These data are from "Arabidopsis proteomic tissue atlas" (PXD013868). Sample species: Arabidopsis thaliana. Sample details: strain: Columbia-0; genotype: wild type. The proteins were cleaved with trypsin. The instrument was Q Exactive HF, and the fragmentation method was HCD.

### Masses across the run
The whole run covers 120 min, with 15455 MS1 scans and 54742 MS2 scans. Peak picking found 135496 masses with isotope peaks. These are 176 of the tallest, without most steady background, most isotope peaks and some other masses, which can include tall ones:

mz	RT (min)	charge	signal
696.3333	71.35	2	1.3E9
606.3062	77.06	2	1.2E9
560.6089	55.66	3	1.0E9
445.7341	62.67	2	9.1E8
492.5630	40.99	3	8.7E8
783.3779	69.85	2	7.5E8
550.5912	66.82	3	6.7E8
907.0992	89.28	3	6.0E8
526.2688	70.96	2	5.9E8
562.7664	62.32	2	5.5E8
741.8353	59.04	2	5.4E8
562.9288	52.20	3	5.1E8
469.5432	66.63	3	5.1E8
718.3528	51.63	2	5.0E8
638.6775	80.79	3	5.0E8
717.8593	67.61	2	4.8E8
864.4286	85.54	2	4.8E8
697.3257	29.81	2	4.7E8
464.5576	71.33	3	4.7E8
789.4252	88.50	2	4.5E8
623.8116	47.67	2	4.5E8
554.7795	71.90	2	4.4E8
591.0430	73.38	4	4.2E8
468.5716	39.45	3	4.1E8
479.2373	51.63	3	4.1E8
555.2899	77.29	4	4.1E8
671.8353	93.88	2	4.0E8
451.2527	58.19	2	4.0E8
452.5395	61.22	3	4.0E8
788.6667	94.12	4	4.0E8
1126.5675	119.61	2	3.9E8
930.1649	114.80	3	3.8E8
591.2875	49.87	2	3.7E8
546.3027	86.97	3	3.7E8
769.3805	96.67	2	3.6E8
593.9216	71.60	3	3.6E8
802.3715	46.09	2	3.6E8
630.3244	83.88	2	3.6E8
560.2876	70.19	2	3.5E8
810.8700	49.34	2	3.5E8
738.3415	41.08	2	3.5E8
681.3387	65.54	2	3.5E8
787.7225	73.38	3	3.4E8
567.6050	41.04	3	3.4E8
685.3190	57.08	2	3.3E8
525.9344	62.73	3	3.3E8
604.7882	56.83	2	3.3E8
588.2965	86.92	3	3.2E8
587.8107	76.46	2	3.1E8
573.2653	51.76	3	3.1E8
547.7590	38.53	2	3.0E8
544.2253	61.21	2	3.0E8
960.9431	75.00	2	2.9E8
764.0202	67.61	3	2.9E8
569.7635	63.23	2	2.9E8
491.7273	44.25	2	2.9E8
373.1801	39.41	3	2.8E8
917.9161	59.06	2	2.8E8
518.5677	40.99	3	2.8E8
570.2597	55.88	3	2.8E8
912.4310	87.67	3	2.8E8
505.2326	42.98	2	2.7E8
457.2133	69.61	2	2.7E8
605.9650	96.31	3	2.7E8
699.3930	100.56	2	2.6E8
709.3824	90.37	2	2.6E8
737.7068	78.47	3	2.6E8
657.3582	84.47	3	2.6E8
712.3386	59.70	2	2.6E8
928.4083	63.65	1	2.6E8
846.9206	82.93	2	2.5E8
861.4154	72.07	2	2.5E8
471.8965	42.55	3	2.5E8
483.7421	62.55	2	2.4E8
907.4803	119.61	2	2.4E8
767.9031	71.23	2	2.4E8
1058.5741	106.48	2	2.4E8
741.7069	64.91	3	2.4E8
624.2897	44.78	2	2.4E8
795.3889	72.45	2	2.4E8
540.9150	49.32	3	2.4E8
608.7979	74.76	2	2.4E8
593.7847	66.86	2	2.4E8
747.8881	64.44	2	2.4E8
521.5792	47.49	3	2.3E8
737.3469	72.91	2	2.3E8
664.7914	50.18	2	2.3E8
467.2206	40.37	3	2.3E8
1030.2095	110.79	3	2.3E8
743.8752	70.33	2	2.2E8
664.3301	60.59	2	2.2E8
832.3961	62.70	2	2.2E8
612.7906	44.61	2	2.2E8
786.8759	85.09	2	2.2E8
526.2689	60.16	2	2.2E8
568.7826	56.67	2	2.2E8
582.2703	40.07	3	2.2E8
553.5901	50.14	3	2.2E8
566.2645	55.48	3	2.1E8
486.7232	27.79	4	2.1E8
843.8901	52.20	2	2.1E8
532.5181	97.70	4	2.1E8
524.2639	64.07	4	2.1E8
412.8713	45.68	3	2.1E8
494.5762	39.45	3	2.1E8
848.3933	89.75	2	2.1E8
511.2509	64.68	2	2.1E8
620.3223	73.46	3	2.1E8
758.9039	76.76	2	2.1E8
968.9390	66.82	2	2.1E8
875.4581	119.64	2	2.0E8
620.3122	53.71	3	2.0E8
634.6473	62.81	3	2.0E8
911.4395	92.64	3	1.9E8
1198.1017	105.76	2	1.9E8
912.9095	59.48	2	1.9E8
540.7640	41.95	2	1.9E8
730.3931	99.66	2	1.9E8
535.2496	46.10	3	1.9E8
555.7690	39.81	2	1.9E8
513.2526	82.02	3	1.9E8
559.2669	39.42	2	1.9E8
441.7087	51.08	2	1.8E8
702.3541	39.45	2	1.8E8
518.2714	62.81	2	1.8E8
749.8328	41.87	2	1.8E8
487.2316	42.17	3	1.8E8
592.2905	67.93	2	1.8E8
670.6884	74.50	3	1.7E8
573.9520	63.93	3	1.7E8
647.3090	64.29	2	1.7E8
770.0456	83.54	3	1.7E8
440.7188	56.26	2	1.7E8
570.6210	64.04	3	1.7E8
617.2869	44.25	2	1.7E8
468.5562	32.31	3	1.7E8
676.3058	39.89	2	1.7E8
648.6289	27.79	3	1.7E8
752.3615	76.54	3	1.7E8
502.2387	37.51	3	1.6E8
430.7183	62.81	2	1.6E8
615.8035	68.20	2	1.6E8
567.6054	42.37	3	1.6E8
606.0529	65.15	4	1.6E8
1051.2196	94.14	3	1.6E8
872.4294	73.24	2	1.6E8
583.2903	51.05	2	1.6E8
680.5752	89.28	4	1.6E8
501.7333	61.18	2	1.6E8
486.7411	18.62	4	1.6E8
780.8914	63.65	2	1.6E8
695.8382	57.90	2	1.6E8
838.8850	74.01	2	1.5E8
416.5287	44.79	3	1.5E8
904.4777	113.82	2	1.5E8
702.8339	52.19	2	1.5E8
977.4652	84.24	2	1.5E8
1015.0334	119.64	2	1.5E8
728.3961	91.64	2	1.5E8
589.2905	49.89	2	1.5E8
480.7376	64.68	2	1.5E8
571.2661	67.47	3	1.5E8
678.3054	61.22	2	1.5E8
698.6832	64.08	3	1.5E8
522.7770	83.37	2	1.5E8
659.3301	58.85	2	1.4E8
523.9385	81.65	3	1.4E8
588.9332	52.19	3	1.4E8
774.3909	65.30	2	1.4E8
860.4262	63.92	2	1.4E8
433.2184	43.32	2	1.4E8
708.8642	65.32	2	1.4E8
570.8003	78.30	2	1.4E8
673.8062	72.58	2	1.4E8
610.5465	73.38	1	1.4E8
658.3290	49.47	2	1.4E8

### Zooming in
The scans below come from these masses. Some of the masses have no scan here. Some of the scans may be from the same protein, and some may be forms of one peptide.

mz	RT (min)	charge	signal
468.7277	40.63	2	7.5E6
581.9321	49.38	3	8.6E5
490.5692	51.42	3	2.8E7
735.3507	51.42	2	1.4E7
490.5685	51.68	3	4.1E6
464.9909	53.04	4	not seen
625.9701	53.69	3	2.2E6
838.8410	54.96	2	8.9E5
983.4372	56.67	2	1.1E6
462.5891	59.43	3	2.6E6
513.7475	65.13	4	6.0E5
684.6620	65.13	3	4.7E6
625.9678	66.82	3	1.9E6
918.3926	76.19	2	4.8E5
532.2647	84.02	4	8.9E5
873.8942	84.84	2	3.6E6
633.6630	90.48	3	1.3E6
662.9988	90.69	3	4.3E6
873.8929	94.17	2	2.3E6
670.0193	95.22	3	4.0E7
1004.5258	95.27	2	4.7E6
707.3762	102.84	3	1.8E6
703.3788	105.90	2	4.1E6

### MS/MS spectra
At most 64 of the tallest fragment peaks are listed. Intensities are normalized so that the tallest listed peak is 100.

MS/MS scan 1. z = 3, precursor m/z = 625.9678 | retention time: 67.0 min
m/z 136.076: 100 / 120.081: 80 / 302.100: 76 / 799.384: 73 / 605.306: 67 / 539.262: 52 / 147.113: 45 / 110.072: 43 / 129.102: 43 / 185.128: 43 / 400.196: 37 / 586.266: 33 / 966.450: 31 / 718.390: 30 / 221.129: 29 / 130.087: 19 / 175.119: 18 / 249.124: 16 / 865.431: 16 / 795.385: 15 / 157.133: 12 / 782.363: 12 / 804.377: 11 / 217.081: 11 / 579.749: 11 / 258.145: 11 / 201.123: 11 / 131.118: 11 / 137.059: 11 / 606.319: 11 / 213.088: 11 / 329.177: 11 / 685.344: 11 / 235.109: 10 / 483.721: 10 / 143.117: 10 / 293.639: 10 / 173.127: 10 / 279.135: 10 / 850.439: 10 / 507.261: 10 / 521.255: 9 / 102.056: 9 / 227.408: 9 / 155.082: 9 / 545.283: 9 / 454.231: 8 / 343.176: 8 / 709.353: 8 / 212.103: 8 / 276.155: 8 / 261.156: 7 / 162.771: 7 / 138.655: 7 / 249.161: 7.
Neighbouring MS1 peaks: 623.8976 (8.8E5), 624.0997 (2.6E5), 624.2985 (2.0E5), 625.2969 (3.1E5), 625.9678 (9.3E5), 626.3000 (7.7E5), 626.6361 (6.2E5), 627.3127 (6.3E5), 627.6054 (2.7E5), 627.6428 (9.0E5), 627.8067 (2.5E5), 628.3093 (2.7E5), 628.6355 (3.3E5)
Assignments: 147.11 [y1]; 276.16 [y2]; 605.31 [y5]; 718.39 [y6]; 865.43 [y7]; 539.26 [y9^2]; 586.27 [b4]; 293.64 [b4^2]; 685.34 [b5]; 343.18 [b5^2]; 799.38 [b6]; 400.20 [b6^2]; 579.75 [b9^2]; 129.10 [y1-H2O]; 130.09 [y1-NH3]; 258.15 [y2-H2O]; 507.26 [y9-CH4SO^2]; 782.36 [b6-NH3]; 173.13 [int. IS-CO]; 201.12 [int. IS]; 212.10 [int. NP]; 213.09 [int. PD]; 217.08 [int. SE]; 102.06 [immonium E]; 110.07 [immonium H]; 136.08 [immonium Y]
Best candidate: HRYEVNPDM[+15.9949]ISEIEK (99%)
Source protein: CTP synthase (C24_LOCUS12424, A0A5S9XBQ0)

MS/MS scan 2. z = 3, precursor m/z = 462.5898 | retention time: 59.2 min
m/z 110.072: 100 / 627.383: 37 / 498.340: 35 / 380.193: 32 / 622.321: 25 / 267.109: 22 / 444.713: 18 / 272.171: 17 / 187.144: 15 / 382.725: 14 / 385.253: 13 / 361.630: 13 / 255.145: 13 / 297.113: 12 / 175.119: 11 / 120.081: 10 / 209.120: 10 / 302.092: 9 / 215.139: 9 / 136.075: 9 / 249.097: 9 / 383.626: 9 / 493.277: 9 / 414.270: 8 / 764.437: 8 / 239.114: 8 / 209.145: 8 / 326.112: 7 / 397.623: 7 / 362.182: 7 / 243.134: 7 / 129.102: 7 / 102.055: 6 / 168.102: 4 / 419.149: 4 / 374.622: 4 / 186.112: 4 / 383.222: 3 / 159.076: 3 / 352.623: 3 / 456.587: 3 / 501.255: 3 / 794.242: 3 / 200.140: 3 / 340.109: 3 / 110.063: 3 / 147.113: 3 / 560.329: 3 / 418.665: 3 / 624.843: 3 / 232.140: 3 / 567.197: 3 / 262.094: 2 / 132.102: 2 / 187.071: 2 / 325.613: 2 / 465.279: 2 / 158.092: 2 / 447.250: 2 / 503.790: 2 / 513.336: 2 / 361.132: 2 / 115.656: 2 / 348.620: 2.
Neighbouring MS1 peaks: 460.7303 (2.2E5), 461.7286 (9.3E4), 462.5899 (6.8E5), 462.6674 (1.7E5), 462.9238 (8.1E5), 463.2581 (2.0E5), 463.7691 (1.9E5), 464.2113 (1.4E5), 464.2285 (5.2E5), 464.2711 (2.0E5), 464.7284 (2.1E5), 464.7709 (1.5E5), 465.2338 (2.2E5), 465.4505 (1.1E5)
Assignments: 175.12 [y1]; 272.17 [y2]; 385.25 [y3]; 498.34 [y4]; 627.38 [y5]; 764.44 [y6]; 382.73 [y6^2]; 447.25 [y7^2]; 503.79 [y8^2]; 560.33 [y9^2]; 624.84 [y10^2]; 267.11 [b2]; 380.19 [b3]; 493.28 [b4]; 622.32 [b5]; 444.71 [b7^2]; 501.26 [b8^2]; 158.09 [y1-NH3]; 255.15 [y2-NH3]; 249.10 [b2-H2O]; 362.18 [b3-H2O]; 239.11 [a2]; 465.28 [a4]; 456.59 [parent-H2O^3]; 215.14 [int. EL-CO]; 243.13 [int. EL]; 102.06 [immonium E]; 110.07 [immonium H]
Best candidate: HELLEHELLPR (99%)
Source protein: Bromo domain-containing protein (C24_LOCUS25021, A0A5S9YCR6)

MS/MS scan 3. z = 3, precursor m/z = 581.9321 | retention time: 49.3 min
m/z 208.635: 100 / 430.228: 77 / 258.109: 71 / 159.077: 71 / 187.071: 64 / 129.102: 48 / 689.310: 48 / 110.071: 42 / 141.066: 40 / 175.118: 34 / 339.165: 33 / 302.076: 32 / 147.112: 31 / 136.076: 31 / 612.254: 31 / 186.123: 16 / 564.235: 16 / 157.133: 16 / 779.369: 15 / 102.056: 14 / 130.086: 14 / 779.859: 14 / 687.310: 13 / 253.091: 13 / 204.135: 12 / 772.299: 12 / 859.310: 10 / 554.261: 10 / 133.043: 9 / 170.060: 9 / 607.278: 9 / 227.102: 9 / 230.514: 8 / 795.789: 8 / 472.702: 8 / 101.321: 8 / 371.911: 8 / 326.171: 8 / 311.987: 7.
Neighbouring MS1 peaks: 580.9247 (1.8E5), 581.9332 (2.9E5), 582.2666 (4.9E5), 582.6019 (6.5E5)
Assignments: 147.11 [y1]; 204.14 [y2]; 430.23 [y4]; 689.31 [y7]; 687.31 [y13^2]; 779.37 [y15^2]; 187.07 [b2]; 258.11 [b3]; 129.10 [y1-H2O]; 130.09 [y1-NH3]; 186.12 [y2-H2O]; 159.08 [a2]; 227.10 [int. PE]; 102.06 [immonium E]; 110.07 [immonium H]
Best candidate: GEAISSHELMGSDPEGK (90%)
Source protein: Bromo domain-containing protein (C24_LOCUS25021, A0A5S9YCR6)

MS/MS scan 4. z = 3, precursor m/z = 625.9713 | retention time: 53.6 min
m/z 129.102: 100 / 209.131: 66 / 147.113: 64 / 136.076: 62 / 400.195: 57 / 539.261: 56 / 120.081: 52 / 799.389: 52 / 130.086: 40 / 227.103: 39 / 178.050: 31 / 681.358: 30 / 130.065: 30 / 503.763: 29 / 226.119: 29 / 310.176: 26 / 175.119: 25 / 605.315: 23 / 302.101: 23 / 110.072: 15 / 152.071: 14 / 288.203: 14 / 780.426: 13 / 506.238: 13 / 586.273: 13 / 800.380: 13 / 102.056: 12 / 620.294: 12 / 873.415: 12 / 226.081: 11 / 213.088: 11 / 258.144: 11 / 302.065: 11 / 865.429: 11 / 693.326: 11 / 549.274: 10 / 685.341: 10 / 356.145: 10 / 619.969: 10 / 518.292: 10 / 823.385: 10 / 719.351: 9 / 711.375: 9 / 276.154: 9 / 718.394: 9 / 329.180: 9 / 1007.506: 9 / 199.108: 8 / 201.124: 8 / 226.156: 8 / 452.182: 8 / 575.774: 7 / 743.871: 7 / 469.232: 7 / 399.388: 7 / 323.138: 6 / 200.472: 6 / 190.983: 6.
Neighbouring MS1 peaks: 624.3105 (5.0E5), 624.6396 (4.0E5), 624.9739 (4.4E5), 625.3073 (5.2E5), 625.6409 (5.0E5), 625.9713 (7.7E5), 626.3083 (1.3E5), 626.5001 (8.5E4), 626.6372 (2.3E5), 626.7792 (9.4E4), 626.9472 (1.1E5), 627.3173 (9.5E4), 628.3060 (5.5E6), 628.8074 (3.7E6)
Same precursor as scan 1, but 13 min earlier. The peaks in common include scan 1's b6, b6^2, y1, y2, y5, y6, y7 and y9^2.
Assignments: 147.11 [y1]; 276.15 [y2]; 605.32 [y5]; 718.39 [y6]; 865.43 [y7]; 539.26 [y9^2]; 586.27 [b4]; 685.34 [b5]; 799.39 [b6]; 400.20 [b6^2]; 506.24 [b8^2]; 129.10 [y1-H2O]; 130.09 [y1-NH3]; 258.14 [y2-H2O]; 619.97 [parent-H2O^3]; 620.29 [parent-NH3^3]; 102.06 [immonium E]; 110.07 [immonium H]; 136.08 [immonium Y]
Best candidate: HRYEVNPDM[+15.9949]ISEIEK (99%)
Source protein: CTP synthase (C24_LOCUS12424, A0A5S9XBQ0)

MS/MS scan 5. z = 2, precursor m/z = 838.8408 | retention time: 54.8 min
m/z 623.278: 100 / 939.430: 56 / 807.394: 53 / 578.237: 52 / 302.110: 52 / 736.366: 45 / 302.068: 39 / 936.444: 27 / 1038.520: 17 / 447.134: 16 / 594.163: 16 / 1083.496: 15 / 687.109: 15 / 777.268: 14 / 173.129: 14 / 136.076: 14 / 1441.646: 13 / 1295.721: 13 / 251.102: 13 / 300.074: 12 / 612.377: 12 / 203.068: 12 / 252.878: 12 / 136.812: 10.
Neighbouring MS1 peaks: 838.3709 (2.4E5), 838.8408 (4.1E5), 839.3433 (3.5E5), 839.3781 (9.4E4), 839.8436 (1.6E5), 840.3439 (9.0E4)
Assignments: 623.28 [y6]; 736.37 [y7]; 807.39 [y8]; 936.44 [y9]; 1083.50 [y10]; 203.07 [b2]; 447.13 [b4]; 594.16 [b5]
Best candidate: SDEDM[+15.9949]FEAIGNAM[+15.9949]SK (99%)
Source protein: Probable alpha,alpha-trehalose-phosphate synthase [UDP-forming] 7 (TPS7, Q9LMI0)

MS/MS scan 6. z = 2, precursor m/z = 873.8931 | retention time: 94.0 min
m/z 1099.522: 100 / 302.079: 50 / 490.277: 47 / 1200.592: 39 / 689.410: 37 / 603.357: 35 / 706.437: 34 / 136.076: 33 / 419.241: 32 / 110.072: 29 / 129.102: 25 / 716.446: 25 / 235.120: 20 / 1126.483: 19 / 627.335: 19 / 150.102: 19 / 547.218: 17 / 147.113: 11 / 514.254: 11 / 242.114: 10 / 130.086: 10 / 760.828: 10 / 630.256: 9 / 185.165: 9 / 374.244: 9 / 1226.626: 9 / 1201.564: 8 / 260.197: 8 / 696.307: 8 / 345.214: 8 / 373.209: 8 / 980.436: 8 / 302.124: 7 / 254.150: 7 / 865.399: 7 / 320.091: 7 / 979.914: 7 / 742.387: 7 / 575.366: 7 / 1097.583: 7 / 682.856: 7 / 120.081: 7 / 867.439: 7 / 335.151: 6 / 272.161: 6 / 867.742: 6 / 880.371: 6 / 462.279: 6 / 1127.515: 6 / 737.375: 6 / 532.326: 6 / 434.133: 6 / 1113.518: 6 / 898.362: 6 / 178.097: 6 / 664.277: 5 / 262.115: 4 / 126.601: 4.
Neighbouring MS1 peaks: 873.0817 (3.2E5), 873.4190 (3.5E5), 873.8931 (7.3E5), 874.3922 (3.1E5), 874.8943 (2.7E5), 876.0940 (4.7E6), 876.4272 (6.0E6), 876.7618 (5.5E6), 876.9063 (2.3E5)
Assignments: 335.15 [y2]; 1099.52 [y8]; 320.09 [b3]; 434.13 [b4]; 547.22 [b5]; 302.08 [b3-H2O]; 630.26 [b6-H2O]; 136.08 [immonium Y]
Best candidate: DGM[+15.9949]NLTPYEYIVC[+57.0215]R (90%)
Source protein: Probable alpha,alpha-trehalose-phosphate synthase [UDP-forming] 7 (TPS7, Q9LMI0)

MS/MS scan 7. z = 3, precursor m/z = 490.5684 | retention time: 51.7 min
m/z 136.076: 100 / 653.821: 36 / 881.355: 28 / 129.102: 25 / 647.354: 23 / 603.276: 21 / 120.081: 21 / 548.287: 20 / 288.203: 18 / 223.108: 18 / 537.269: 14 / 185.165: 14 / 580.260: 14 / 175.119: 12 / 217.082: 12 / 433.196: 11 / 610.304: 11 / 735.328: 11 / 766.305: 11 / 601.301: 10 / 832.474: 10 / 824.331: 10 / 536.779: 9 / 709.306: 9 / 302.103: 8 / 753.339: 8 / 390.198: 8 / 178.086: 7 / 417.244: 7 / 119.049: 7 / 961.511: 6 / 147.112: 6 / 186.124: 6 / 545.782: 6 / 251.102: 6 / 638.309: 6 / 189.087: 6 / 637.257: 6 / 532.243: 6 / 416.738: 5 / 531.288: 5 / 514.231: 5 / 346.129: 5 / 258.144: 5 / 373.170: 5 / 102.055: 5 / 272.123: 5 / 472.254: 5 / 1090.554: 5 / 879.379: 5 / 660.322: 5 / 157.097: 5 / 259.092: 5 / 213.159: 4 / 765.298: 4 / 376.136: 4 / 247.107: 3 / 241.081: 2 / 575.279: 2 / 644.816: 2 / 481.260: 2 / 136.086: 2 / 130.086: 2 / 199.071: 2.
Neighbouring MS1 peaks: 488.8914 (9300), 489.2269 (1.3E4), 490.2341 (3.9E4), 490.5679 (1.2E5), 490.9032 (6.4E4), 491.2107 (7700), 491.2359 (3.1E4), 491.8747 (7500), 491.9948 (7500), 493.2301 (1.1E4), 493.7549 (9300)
Assignments: 175.12 [y1]; 288.20 [y2]; 417.24 [y3]; 548.29 [y4]; 647.35 [y5]; 832.47 [y7]; 416.74 [y7^2]; 961.51 [y8]; 481.26 [y8^2]; 1090.55 [y9]; 545.78 [y9^2]; 610.30 [y10^2]; 653.82 [y11^2]; 251.10 [b2]; 472.25 [y8-H2O^2]; 536.78 [y9-H2O^2]; 537.27 [y9-NH3^2]; 601.30 [y10-H2O^2]; 644.82 [y11-H2O^2]; 223.11 [a2]; 186.12 [int. GK]; 189.09 [int. SE-CO]; 199.07 [int. SE-H2O]; 217.08 [int. SE]; 241.08 [int. EE-H2O]; 259.09 [int. EE]; 102.06 [immonium E]; 136.08 [immonium Y]
Best candidate: YSEEEGKVMELR (99%)
Source protein: Probable alpha,alpha-trehalose-phosphate synthase [UDP-forming] 7 (TPS7, Q9LMI0)

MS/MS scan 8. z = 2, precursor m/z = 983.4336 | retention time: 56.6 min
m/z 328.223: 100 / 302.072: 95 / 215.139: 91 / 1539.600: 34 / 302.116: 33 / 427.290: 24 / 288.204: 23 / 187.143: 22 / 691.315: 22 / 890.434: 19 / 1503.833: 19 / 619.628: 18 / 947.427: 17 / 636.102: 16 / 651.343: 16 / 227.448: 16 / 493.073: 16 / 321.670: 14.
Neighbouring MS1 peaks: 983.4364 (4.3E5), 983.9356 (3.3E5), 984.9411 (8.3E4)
Assignments: 288.20 [y2]; 691.32 [y5]; 947.43 [y8]; 1539.60 [y13]; 215.14 [b2]; 328.22 [b3]; 427.29 [b4]; 187.14 [a2]
Best candidate: TILVC[+57.0215]DSDDGAQQC[+57.0215]DIR (90%)
Source protein: Bromo domain-containing protein (C24_LOCUS25021, A0A5S9YCR6)

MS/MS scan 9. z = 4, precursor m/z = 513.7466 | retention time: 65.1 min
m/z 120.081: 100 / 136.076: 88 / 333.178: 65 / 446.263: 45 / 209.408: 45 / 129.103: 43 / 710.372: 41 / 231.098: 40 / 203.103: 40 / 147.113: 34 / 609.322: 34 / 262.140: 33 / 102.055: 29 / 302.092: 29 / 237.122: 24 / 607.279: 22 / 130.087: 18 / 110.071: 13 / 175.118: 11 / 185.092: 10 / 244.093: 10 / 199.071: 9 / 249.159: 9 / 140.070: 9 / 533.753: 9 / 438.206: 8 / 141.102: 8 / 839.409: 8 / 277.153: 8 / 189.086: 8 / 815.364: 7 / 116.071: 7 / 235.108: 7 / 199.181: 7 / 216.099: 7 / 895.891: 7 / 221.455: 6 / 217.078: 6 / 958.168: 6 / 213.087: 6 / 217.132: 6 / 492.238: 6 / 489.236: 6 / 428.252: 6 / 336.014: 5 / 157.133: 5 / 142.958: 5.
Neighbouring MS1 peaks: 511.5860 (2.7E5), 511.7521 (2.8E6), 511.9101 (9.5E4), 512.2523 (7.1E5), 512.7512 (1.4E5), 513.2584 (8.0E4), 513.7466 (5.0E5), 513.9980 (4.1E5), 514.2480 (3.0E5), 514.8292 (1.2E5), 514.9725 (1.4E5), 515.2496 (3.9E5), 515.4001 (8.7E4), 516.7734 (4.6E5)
Assignments: 147.11 [y1]; 262.14 [y2]; 333.18 [y3]; 446.26 [y4]; 609.32 [y5]; 710.37 [y6]; 839.41 [y7]; 231.10 [b2]; 815.36 [b7]; 533.75 [b10^2]; 607.28 [b11^2]; 129.10 [y1-H2O]; 130.09 [y1-NH3]; 428.25 [y4-H2O]; 213.09 [b2-H2O]; 203.10 [a2]; 249.16 [int. YL-CO]; 277.15 [int. YL]; 438.21 [int. GHKD]; 102.06 [immonium E]; 110.07 [immonium H]; 120.08 [immonium F]; 136.08 [immonium Y]
Best candidate: TEFGHKDPPGFETYLADK (99%)
Source protein: AT4g34920/F11I11_160 (T11I11.160, Q9SW43)

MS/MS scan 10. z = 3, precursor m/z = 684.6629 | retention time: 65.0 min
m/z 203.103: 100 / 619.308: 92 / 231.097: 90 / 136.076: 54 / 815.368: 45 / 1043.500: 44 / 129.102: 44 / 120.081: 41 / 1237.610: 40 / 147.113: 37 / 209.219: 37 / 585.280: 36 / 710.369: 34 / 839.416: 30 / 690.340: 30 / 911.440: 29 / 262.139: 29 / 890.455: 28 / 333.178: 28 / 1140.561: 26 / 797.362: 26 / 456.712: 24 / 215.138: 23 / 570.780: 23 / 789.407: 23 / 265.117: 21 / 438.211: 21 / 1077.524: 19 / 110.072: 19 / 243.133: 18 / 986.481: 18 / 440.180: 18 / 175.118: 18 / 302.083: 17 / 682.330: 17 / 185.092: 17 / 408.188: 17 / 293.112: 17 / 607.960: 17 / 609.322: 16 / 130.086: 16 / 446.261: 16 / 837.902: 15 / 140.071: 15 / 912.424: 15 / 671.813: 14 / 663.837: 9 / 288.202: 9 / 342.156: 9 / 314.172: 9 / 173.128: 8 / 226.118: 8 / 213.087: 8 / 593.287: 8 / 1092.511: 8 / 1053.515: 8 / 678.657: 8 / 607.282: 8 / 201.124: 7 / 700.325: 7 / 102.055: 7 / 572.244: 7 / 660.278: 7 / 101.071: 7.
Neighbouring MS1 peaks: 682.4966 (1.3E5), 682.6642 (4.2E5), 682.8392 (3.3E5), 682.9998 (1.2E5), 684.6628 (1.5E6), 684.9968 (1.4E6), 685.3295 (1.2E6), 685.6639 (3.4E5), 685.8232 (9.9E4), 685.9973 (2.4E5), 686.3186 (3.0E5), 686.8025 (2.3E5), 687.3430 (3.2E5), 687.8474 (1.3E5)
Same neutral mass as scan 9, at another charge and at about the same time. Recurring here: scan 9's b11^2, y1, y2, y3, y4, y5, y6 and y7.
Assignments: 147.11 [y1]; 262.14 [y2]; 333.18 [y3]; 446.26 [y4]; 609.32 [y5]; 710.37 [y6]; 839.42 [y7]; 986.48 [y8]; 1043.50 [y9]; 1140.56 [y10]; 570.78 [y10^2]; 1237.61 [y11]; 619.31 [y11^2]; 837.90 [y15^2]; 911.44 [y16^2]; 231.10 [b2]; 572.24 [b5]; 815.37 [b7]; 408.19 [b7^2]; 912.42 [b8]; 456.71 [b8^2]; 607.28 [b11^2]; 671.81 [b12^2]; 129.10 [y1-H2O]; 130.09 [y1-NH3]; 213.09 [b2-H2O]; 682.33 [b6-H2O]; 342.16 [b6-NH3^2]; 797.36 [b7-H2O]; 203.10 [a2]; 678.66 [parent-H2O^3]; 265.12 [int. TY]; 438.21 [int. GHKD]; 102.06 [immonium E]; 110.07 [immonium H]; 120.08 [immonium F]; 136.08 [immonium Y]
Best candidate: TEFGHKDPPGFETYLADK (99%)
Source protein: AT4g34920/F11I11_160 (T11I11.160, Q9SW43)
Likely interfering peptide: EIAYTVSAEDIR (2+, m/z 683.85): 175.12 [y1]; 243.13 [b2]; 288.20 [y2]; 314.17 [b3]; 690.34 [y6]; 789.41 [y7]; 890.46 [y8]; 1053.52 [y9]

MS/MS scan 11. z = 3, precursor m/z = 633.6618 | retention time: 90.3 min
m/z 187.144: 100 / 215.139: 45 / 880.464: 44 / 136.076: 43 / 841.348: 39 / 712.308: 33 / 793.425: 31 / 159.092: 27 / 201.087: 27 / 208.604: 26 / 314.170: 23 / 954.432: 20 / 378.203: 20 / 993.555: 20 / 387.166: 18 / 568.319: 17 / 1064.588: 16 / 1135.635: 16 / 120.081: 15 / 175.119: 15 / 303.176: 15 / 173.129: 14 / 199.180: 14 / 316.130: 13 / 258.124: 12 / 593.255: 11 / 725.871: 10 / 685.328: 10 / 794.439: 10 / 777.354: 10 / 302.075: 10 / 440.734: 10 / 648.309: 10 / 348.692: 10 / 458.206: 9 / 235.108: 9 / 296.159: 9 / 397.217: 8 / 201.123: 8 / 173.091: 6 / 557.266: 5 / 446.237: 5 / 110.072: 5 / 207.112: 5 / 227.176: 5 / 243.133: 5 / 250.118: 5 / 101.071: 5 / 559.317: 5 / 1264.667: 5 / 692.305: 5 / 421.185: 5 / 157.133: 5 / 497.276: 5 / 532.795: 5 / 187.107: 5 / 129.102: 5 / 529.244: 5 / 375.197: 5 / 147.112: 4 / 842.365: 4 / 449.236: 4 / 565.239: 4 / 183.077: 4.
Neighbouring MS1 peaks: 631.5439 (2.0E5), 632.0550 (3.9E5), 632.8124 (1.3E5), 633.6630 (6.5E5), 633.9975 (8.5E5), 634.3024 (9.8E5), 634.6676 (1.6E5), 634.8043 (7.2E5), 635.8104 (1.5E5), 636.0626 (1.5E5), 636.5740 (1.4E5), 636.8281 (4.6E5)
Assignments: 175.12 [y1]; 375.20 [y3]; 446.24 [y4]; 559.32 [y5]; 348.69 [y6^2]; 793.43 [y7]; 397.22 [y7^2]; 880.46 [y8]; 440.73 [y8^2]; 993.56 [y9]; 497.28 [y9^2]; 1064.59 [y10]; 532.80 [y10^2]; 1135.64 [y11]; 568.32 [y11^2]; 1264.67 [y12]; 725.87 [y13^2]; 215.14 [b2]; 378.20 [b3]; 449.24 [b4]; 187.14 [a2]; 173.09 [int. EA-CO]; 173.13 [int. IS-CO]; 183.08 [int. EA-H2O]; 201.09 [int. EA]; 201.12 [int. IS]; 207.11 [int. YA-CO]; 235.11 [int. YA]; 258.12 [int. AW]; 316.13 [int. WE]; 387.17 [int. AWE]; 421.19 [int. YAW]; 458.21 [int. AWEA]; 110.07 [immonium H]; 136.08 [immonium Y]; 159.09 [immonium W]
Best candidate: TLYAWEAAISPHLAAER (99%)
Source protein: Bifunctional dethiobiotin synthetase/7,8-diamino-pelargonic acid aminotransferase, mitochondrial (BIO3-BIO1, B0F481)

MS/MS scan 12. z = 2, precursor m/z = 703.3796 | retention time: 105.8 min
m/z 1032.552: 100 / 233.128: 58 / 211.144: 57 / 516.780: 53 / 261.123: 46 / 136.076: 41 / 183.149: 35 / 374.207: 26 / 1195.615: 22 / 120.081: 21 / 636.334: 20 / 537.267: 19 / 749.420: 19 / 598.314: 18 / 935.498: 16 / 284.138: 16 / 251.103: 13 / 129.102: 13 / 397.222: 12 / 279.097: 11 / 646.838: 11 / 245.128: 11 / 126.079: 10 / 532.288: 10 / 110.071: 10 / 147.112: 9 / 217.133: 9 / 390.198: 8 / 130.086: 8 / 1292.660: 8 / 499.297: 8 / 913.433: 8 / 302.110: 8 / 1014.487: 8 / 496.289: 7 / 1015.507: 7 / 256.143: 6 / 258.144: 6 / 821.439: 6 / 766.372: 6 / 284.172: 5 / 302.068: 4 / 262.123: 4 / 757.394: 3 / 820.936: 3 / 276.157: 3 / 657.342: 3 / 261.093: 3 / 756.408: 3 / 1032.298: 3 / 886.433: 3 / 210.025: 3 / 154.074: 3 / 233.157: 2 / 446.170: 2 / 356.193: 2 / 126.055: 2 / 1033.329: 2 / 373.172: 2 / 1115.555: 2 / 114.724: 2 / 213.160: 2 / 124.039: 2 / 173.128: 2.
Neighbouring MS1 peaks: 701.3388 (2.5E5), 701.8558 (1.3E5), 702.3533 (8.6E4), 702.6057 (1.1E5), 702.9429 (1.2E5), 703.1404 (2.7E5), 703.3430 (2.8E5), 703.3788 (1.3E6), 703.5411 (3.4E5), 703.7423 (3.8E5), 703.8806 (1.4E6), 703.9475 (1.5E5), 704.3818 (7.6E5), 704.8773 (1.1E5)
Assignments: 147.11 [y1]; 276.16 [y2]; 390.20 [y3]; 537.27 [y4]; 636.33 [y5]; 749.42 [y6]; 935.50 [y7]; 1032.55 [y8]; 516.78 [y8^2]; 1195.62 [y9]; 598.31 [y9^2]; 1292.66 [y10]; 646.84 [y10^2]; 211.14 [b2]; 374.21 [b3]; 657.34 [b5]; 129.10 [y1-H2O]; 130.09 [y1-NH3]; 258.14 [y2-H2O]; 373.17 [y3-NH3]; 356.19 [b3-H2O]; 183.15 [a2]; 213.16 [int. LV]; 233.13 [int. PY-CO]; 256.14 [int. PW-CO]; 261.12 [int. PY]; 284.14 [int. PW]; 397.22 [int. PWL]; 496.29 [int. PWLV]; 756.41 [int. PYPWLV]; 120.08 [immonium F]; 136.08 [immonium Y]
Best candidate: IPYPWLVFNEK (99%)
Source protein: DExH-box ATP-dependent RNA helicase DExH5, mitochondrial (At2g01130, F4IM84)

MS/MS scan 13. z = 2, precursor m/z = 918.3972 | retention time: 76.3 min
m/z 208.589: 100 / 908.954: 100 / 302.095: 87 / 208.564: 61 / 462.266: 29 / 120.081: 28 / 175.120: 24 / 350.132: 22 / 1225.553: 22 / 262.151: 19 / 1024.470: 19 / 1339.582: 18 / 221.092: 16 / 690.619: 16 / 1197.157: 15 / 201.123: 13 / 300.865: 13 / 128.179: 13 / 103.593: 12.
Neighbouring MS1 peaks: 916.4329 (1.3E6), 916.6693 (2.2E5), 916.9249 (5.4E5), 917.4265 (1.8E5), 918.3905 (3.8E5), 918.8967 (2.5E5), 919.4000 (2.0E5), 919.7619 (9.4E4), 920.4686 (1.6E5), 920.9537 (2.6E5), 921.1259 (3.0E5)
Assignments: 175.12 [y1]; 262.15 [y2]; 462.27 [y4]; 1024.47 [y9]; 1225.55 [y11]; 1339.58 [y12]; 350.13 [b3]; 120.08 [immonium F]
Best candidate: FDSFNSNNN[+0.9840]DAFSLSR (45%); else FDSFNSNN[+0.9840]NDAFSLSR (40%)
Source protein: Calcium-binding EF hand family protein (AN1_LOCUS2300, A0A654ECX6)

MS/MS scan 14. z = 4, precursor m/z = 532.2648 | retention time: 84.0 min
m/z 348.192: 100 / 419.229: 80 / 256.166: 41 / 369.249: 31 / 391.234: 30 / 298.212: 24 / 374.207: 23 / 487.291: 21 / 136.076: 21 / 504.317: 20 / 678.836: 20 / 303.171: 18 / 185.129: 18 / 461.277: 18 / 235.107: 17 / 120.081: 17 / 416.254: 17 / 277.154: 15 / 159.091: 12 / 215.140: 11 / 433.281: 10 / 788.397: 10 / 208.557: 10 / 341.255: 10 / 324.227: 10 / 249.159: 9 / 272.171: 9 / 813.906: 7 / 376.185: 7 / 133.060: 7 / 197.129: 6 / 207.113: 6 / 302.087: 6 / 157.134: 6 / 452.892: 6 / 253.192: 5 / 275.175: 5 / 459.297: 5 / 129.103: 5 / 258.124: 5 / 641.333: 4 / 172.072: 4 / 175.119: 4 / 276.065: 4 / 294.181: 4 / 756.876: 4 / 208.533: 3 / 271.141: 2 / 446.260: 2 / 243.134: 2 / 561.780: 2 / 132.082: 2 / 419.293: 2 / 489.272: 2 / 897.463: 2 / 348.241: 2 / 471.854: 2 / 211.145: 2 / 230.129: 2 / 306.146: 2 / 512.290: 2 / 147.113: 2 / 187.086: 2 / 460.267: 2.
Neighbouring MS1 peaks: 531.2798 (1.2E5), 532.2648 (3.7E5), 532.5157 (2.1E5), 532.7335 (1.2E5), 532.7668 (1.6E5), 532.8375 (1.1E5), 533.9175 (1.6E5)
Assignments: 175.12 [y1]; 460.27 [y3]; 561.78 [y8^2]; 678.84 [y10^2]; 452.89 [y10^3]; 756.88 [y12^2]; 813.91 [y13^2]; 243.13 [b2]; 215.14 [a2]; 136.08 [immonium Y]; 159.09 [immonium W]
Best candidate: ELAWNGVPHYMRPDVWR (90%)
Source protein: hypothetical protein (At2g30710, A0A178VNP5)

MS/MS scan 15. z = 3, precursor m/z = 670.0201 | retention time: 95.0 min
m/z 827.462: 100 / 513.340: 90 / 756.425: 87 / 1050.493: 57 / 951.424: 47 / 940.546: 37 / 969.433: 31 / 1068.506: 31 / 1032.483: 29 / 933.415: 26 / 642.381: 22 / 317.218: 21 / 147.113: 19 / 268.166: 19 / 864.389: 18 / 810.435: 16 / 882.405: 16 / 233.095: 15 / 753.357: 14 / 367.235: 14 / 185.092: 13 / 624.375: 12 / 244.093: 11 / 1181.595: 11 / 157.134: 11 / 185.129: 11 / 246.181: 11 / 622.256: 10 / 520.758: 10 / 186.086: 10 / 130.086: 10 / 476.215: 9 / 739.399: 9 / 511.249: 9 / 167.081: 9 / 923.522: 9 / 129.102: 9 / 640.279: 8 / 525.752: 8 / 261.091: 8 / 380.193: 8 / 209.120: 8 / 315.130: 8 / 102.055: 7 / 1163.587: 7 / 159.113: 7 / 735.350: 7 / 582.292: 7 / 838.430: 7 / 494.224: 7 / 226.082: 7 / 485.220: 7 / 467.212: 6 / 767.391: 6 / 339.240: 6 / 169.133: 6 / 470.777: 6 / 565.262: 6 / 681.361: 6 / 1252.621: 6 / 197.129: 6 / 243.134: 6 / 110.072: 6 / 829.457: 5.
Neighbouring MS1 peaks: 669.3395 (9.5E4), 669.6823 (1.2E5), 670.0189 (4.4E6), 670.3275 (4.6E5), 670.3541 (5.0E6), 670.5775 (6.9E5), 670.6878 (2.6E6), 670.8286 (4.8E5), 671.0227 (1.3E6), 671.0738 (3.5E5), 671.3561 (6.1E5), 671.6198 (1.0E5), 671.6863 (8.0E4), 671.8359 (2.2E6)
Assignments: 147.11 [y1]; 246.18 [y2]; 317.22 [y3]; 159.11 [y3^2]; 513.34 [y5]; 642.38 [y6]; 756.43 [y7]; 827.46 [y8]; 940.55 [y9]; 470.78 [y9^2]; 261.09 [b2]; 640.28 [b5]; 753.36 [b6]; 882.41 [b7]; 969.43 [b8]; 485.22 [b8^2]; 1068.51 [b9]; 1181.60 [b10]; 1252.62 [b11]; 129.10 [y1-H2O]; 130.09 [y1-NH3]; 624.38 [y6-H2O]; 739.40 [y7-NH3]; 810.44 [y8-NH3]; 923.52 [y9-NH3]; 735.35 [b6-H2O]; 864.39 [b7-H2O]; 951.42 [b8-H2O]; 476.22 [b8-H2O^2]; 1050.49 [b9-H2O]; 525.75 [b9-H2O^2]; 1163.59 [b10-H2O]; 582.29 [b10-H2O^2]; 102.06 [a1]; 233.10 [a2]; 157.13 [int. LA-CO]; 169.13 [int. PV-CO]; 185.13 [int. LA]; 186.09 [int. AN]; 197.13 [int. PV]; 226.08 [int. NE-H2O]; 243.13 [int. LE]; 244.09 [int. NE]; 268.17 [int. PVA]; 315.13 [int. ANE]; 367.24 [int. PVAV]; 380.19 [int. LEH]; 110.07 [immonium H]
Best candidate: EMLEHLESVLANEPVAVK (99%)
Source protein: Probable alpha,alpha-trehalose-phosphate synthase [UDP-forming] 7 (TPS7, Q9LMI0)

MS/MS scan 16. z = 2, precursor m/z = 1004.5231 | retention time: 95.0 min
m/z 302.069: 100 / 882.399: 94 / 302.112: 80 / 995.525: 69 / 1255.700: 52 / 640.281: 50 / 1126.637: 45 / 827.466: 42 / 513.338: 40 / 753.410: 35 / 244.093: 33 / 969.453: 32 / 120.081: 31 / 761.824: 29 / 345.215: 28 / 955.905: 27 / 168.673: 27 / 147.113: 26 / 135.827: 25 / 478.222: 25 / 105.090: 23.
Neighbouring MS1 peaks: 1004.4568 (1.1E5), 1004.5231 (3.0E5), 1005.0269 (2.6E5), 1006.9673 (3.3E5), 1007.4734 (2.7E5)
Same neutral mass as scan 15, in a different charge state and at about the same time. The peaks in common include that scan's b5, b7, b8, y1, y5 and y8.
Assignments: 147.11 [y1]; 513.34 [y5]; 827.47 [y8]; 1126.64 [y11]; 1255.70 [y12]; 753.41 [y14^2]; 640.28 [b5]; 882.40 [b7]; 969.45 [b8]; 995.53 [parent-H2O^2]; 244.09 [int. NE]
Best candidate: EMLEHLESVLANEPVAVK (90%)
Source protein: Probable alpha,alpha-trehalose-phosphate synthase [UDP-forming] 7 (TPS7, Q9LMI0)

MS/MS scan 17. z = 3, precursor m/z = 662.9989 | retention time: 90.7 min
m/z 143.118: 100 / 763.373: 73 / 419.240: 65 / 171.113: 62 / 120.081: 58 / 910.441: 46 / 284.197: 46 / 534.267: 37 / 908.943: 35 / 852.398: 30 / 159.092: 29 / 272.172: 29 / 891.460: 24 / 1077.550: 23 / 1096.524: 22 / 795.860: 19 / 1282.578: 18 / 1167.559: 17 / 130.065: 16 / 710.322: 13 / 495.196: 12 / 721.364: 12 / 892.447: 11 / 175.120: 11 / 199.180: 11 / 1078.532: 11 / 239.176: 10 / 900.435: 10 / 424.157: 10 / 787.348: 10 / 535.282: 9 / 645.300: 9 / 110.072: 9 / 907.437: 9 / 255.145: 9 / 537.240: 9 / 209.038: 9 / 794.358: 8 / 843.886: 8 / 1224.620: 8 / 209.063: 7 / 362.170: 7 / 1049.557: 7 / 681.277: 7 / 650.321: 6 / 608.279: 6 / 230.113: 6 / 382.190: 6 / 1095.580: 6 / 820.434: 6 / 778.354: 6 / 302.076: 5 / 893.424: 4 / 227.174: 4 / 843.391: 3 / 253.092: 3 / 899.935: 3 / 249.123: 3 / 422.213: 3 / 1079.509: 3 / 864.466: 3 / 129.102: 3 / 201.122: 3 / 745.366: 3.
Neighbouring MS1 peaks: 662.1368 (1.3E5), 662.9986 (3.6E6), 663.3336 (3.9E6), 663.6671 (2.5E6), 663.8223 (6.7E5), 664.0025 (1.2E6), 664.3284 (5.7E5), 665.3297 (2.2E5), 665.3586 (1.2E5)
Assignments: 175.12 [y1]; 272.17 [y2]; 419.24 [y3]; 534.27 [y4]; 763.37 [y6]; 382.19 [y6^2]; 910.44 [y7]; 1096.52 [y8]; 1167.56 [y9]; 1282.58 [y10]; 710.32 [y11^2]; 795.86 [y13^2]; 852.40 [y14^2]; 908.94 [y15^2]; 171.11 [b2]; 284.20 [b3]; 820.43 [b8]; 891.46 [b9]; 1077.55 [b10]; 1224.62 [b11]; 255.15 [y2-NH3]; 645.30 [y5-NH3]; 745.37 [y6-H2O]; 893.42 [y7-NH3]; 1079.51 [y8-NH3]; 787.35 [y13-NH3^2]; 843.39 [y14-H2O^2]; 843.89 [y14-NH3^2]; 899.94 [y15-H2O^2]; 900.44 [y15-NH3^2]; 143.12 [a2]; 1049.56 [a10]; 199.18 [int. IL-CO]; 227.17 [int. IL]; 230.11 [int. TQ]; 249.12 [int. FT]; 253.09 [int. HD]; 422.21 [int. LGNH]; 424.16 [int. GNHD]; 110.07 [immonium H]; 120.08 [immonium F]; 159.09 [immonium W]
Best candidate: AVILGNHDAWFTQDFPR (99%)
Source protein: Calcineurin-like metallo-phosphoesterase superfamily protein (MCK7.7, F4KDK1)

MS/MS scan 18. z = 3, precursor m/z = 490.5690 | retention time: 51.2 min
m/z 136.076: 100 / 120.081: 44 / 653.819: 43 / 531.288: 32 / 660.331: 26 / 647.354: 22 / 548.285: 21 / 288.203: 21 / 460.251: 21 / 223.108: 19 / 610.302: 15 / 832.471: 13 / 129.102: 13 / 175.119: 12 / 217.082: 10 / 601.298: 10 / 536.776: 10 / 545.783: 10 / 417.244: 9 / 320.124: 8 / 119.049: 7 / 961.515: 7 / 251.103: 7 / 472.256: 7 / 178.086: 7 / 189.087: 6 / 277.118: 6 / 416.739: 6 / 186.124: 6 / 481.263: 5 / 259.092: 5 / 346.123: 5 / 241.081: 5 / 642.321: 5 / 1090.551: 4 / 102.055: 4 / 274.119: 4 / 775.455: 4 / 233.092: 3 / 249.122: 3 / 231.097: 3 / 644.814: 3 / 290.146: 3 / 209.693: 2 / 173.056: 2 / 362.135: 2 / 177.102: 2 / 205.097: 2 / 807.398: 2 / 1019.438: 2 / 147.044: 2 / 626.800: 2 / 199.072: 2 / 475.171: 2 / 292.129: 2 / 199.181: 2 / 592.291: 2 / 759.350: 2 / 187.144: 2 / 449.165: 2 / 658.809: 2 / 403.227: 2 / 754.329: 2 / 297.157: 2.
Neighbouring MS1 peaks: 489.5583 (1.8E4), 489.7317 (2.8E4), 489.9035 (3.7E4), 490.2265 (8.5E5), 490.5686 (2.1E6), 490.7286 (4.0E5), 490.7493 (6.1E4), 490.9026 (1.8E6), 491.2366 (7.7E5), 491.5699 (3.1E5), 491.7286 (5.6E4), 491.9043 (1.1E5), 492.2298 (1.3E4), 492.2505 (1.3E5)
Same precursor as scan 7. The peaks in common include scan 7's y7, y7^2, y8, y8^2, y9, y9^2, y10^2 and y11^2.
Assignments: 175.12 [y1]; 288.20 [y2]; 417.24 [y3]; 548.29 [y4]; 647.35 [y5]; 775.46 [y6]; 832.47 [y7]; 416.74 [y7^2]; 961.52 [y8]; 481.26 [y8^2]; 1090.55 [y9]; 545.78 [y9^2]; 610.30 [y10^2]; 653.82 [y11^2]; 251.10 [b2]; 472.26 [y8-H2O^2]; 536.78 [y9-H2O^2]; 601.30 [y10-H2O^2]; 644.81 [y11-H2O^2]; 233.09 [b2-H2O]; 362.14 [b3-H2O]; 223.11 [a2]; 186.12 [int. GK]; 189.09 [int. SE-CO]; 199.07 [int. SE-H2O]; 217.08 [int. SE]; 231.10 [int. EE-CO]; 241.08 [int. EE-H2O]; 259.09 [int. EE]; 346.12 [int. SEE]; 475.17 [int. SEEE]; 102.06 [immonium E]; 136.08 [immonium Y]
Best candidate: YSEEEGKVMELR (99%)
Source protein: Probable alpha,alpha-trehalose-phosphate synthase [UDP-forming] 7 (TPS7, Q9LMI0)
Likely interfering peptide: DGFEAGLDR (2+, m/z 490.23): 173.06 [b2]; 290.15 [y2]; 320.12 [b3]; 403.23 [y3]; 449.17 [b4]; 460.25 [y4]; 531.29 [y5]; 660.33 [y6]; 807.40 [y7]

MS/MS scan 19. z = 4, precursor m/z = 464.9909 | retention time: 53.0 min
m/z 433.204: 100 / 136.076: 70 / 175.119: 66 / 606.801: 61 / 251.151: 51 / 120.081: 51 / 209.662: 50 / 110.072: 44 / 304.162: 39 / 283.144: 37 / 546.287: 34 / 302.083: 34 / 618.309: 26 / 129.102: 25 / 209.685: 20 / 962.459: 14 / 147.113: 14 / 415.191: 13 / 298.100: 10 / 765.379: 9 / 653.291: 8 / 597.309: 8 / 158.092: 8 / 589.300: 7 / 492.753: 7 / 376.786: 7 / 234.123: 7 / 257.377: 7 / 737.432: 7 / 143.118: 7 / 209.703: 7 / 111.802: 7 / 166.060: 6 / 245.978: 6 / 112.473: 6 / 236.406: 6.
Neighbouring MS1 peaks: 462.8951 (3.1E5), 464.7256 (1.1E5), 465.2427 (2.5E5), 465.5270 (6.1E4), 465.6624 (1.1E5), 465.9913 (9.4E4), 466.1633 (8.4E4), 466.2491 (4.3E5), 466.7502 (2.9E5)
Assignments: 175.12 [y1]; 304.16 [y2]; 433.20 [y3]; 546.29 [y4]; 251.15 [b2]; 606.80 [b10^2]; 158.09 [y1-NH3]; 415.19 [y3-H2O]; 298.10 [int. HC[+57.0215]]; 110.07 [immonium H]
Best candidate: LHHIVHC[+57.0215]SLDVIEER (99%)
Source protein: Trafficking protein particle complex subunit 2-like protein (At2g20930, A0A178VLL4)

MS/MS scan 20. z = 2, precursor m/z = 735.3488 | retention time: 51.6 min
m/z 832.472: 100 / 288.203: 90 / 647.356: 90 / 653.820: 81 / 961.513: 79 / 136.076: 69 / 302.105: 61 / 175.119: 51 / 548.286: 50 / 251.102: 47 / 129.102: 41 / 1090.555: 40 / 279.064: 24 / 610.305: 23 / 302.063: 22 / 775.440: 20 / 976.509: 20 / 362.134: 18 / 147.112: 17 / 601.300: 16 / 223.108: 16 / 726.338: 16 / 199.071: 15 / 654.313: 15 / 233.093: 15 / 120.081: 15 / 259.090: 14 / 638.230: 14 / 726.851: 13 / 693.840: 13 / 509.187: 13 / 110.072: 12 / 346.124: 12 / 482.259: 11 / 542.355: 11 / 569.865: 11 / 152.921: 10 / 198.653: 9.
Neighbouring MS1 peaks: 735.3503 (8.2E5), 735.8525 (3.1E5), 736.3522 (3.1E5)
The same neutral mass as scan 7, at another charge and at about the same time. Recurring here: scan 7's y2, y4, y5, y7, y8, y9, y10^2 and y11^2.
Assignments: 175.12 [y1]; 288.20 [y2]; 548.29 [y4]; 647.36 [y5]; 775.44 [y6]; 832.47 [y7]; 961.51 [y8]; 1090.56 [y9]; 610.31 [y10^2]; 653.82 [y11^2]; 251.10 [b2]; 509.19 [b4]; 638.23 [b5]; 601.30 [y10-H2O^2]; 233.09 [b2-H2O]; 362.13 [b3-H2O]; 223.11 [a2]; 726.34 [parent-H2O^2]; 259.09 [int. EE]; 346.12 [int. SEE]; 136.08 [immonium Y]
Best candidate: YSEEEGKVMELR (99%)
Source protein: Probable alpha,alpha-trehalose-phosphate synthase [UDP-forming] 7 (TPS7, Q9LMI0)

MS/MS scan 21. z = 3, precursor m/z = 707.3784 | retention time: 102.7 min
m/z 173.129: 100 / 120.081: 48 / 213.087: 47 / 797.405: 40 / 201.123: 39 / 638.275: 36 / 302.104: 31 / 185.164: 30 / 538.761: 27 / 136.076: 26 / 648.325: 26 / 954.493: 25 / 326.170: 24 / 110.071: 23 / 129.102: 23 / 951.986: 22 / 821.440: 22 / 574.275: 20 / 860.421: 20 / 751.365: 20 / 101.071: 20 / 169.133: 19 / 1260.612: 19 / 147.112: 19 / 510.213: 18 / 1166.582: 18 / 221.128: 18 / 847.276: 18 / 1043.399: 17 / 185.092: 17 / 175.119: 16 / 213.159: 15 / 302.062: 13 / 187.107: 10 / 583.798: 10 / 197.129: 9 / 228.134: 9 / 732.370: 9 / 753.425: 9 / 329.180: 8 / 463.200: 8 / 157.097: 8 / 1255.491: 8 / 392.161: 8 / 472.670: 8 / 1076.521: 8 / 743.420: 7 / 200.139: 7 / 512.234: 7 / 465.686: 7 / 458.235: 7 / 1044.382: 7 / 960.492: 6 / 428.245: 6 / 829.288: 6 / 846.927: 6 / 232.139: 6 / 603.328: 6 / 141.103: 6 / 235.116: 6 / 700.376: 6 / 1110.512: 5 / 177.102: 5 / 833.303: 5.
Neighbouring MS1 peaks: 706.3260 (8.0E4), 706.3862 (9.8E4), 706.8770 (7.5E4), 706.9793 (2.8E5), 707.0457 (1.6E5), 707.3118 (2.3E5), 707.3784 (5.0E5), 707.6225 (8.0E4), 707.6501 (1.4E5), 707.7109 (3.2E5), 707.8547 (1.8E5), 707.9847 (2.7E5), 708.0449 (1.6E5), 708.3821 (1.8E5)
Assignments: 175.12 [y1]; 603.33 [y4]; 732.37 [y5]; 860.42 [y6]; 1260.61 [y10]; 797.41 [y13^2]; 846.93 [y14^2]; 960.49 [y16^2]; 201.12 [b2]; 329.18 [b3]; 428.25 [b4]; 951.99 [y16-NH3^2]; 743.42 [b7-H2O]; 173.13 [a2]; 101.07 [immonium Q]; 110.07 [immonium H]
Best candidate: TVQVVPHVTDAIQEWIER (99%)
Source protein: CTP synthase (C24_LOCUS12424, A0A5S9XBQ0)

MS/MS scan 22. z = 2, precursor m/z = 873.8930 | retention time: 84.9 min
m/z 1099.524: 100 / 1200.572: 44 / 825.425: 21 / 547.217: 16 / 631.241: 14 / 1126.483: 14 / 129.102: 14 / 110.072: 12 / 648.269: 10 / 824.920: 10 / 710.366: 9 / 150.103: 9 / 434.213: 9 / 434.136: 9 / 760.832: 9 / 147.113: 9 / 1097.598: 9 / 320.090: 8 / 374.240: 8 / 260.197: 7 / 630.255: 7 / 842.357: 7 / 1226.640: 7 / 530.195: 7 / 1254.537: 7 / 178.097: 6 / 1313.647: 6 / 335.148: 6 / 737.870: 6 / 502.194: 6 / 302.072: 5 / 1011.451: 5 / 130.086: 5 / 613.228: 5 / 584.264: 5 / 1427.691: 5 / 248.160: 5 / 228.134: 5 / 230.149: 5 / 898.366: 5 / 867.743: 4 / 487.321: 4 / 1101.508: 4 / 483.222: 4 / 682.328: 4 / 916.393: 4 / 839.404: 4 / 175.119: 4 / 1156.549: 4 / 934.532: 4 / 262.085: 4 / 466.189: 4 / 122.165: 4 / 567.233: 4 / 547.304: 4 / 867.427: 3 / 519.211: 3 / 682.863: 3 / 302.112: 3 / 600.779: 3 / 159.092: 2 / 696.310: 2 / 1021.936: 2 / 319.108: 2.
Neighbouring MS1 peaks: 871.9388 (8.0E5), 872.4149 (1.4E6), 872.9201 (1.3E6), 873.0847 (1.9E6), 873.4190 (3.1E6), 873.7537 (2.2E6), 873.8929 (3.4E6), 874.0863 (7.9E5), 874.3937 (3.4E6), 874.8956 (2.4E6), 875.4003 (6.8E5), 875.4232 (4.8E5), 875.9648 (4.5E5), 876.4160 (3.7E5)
Same precursor as scan 6, but 9 min earlier. Shared peaks include scan 6's b3, b4, b5, y2 and y8.
Assignments: 175.12 [y1]; 335.15 [y2]; 434.21 [y3]; 547.30 [y4]; 710.37 [y5]; 839.40 [y6]; 1099.52 [y8]; 1200.57 [y9]; 600.78 [y9^2]; 1313.65 [y10]; 1427.69 [y11]; 320.09 [b3]; 434.14 [b4]; 547.22 [b5]; 648.27 [b6]; 483.22 [b5-CH4SO]; 530.20 [b5-NH3]; 584.26 [b6-CH4SO]; 630.26 [b6-H2O]; 631.24 [b6-NH3]; 228.13 [int. NL]; 262.09 [int. M[+15.9949]N]; 319.11 [int. GM[+15.9949]N]
Best candidate: DGM[+15.9949]NLTPYEYIVC[+57.0215]R (99%)
Source protein: Probable alpha,alpha-trehalose-phosphate synthase [UDP-forming] 7 (TPS7, Q9LMI0)

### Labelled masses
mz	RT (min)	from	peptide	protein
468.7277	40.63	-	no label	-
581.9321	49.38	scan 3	GEAISSHELMGSDPEGK	Bromo domain-containing protein (A0A5S9YCR6)
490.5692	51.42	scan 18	YSEEEGKVMELR	TPS7
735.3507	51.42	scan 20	YSEEEGKVMELR	TPS7
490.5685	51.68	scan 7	YSEEEGKVMELR	TPS7
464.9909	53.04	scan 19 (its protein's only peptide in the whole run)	LHHIVHC[+57.0215]SLDVIEER	Trafficking protein particle complex subunit 2-like protein (A0A178VLL4) (rests on one peptide)
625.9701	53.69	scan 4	HRYEVNPDM[+15.9949]ISEIEK	CTP synthase (A0A5S9XBQ0)
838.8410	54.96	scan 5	SDEDM[+15.9949]FEAIGNAM[+15.9949]SK	TPS7
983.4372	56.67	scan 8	TILVC[+57.0215]DSDDGAQQC[+57.0215]DIR	Bromo domain-containing protein (A0A5S9YCR6)
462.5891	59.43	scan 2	HELLEHELLPR	Bromo domain-containing protein (A0A5S9YCR6)
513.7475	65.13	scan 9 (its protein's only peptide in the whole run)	TEFGHKDPPGFETYLADK	T11I11.160 (rests on one peptide)
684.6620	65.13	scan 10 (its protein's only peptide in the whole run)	TEFGHKDPPGFETYLADK	T11I11.160 (rests on one peptide)
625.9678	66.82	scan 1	HRYEVNPDM[+15.9949]ISEIEK	CTP synthase (A0A5S9XBQ0)
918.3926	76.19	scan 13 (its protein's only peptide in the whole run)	FDSFNSNNN[+0.9840]DAFSLSR (site uncertain)	Calcium-binding EF hand family protein (A0A654ECX6) (rests on one peptide)
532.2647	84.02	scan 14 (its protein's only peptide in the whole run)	ELAWNGVPHYMRPDVWR	hypothetical protein (A0A178VNP5) (rests on one peptide)
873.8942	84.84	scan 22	DGM[+15.9949]NLTPYEYIVC[+57.0215]R	TPS7
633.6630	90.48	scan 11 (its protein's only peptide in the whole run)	TLYAWEAAISPHLAAER	BIO3-BIO1 (rests on one peptide)
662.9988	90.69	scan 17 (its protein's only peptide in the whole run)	AVILGNHDAWFTQDFPR	MCK7.7 (rests on one peptide)
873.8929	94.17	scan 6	DGM[+15.9949]NLTPYEYIVC[+57.0215]R	TPS7
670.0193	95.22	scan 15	EMLEHLESVLANEPVAVK	TPS7
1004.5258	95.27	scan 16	EMLEHLESVLANEPVAVK	TPS7
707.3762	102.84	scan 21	TVQVVPHVTDAIQEWIER	CTP synthase (A0A5S9XBQ0)
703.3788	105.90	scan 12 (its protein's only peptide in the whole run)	IPYPWLVFNEK	At2g01130 (rests on one peptide)

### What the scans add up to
- Scans 1, 4 and 21: 2 peptides of CTP synthase (C24_LOCUS12424, A0A5S9XBQ0). These scans cover residues 123-140 and 491-505 of its 604 residues.
- Scans 2, 3 and 8: 3 peptides of Bromo domain-containing protein (C24_LOCUS25021, A0A5S9YCR6). These scans cover residues 109-119, 994-1010 and 1088-1104 of its 1712 residues.
- Scans 5, 6, 7, 15, 16, 18, 20 and 22: 4 peptides of Probable alpha,alpha-trehalose-phosphate synthase [UDP-forming] 7 (TPS7, Q9LMI0). These scans cover residues 315-326, 439-452, 720-737 and 781-795 of its 851 residues.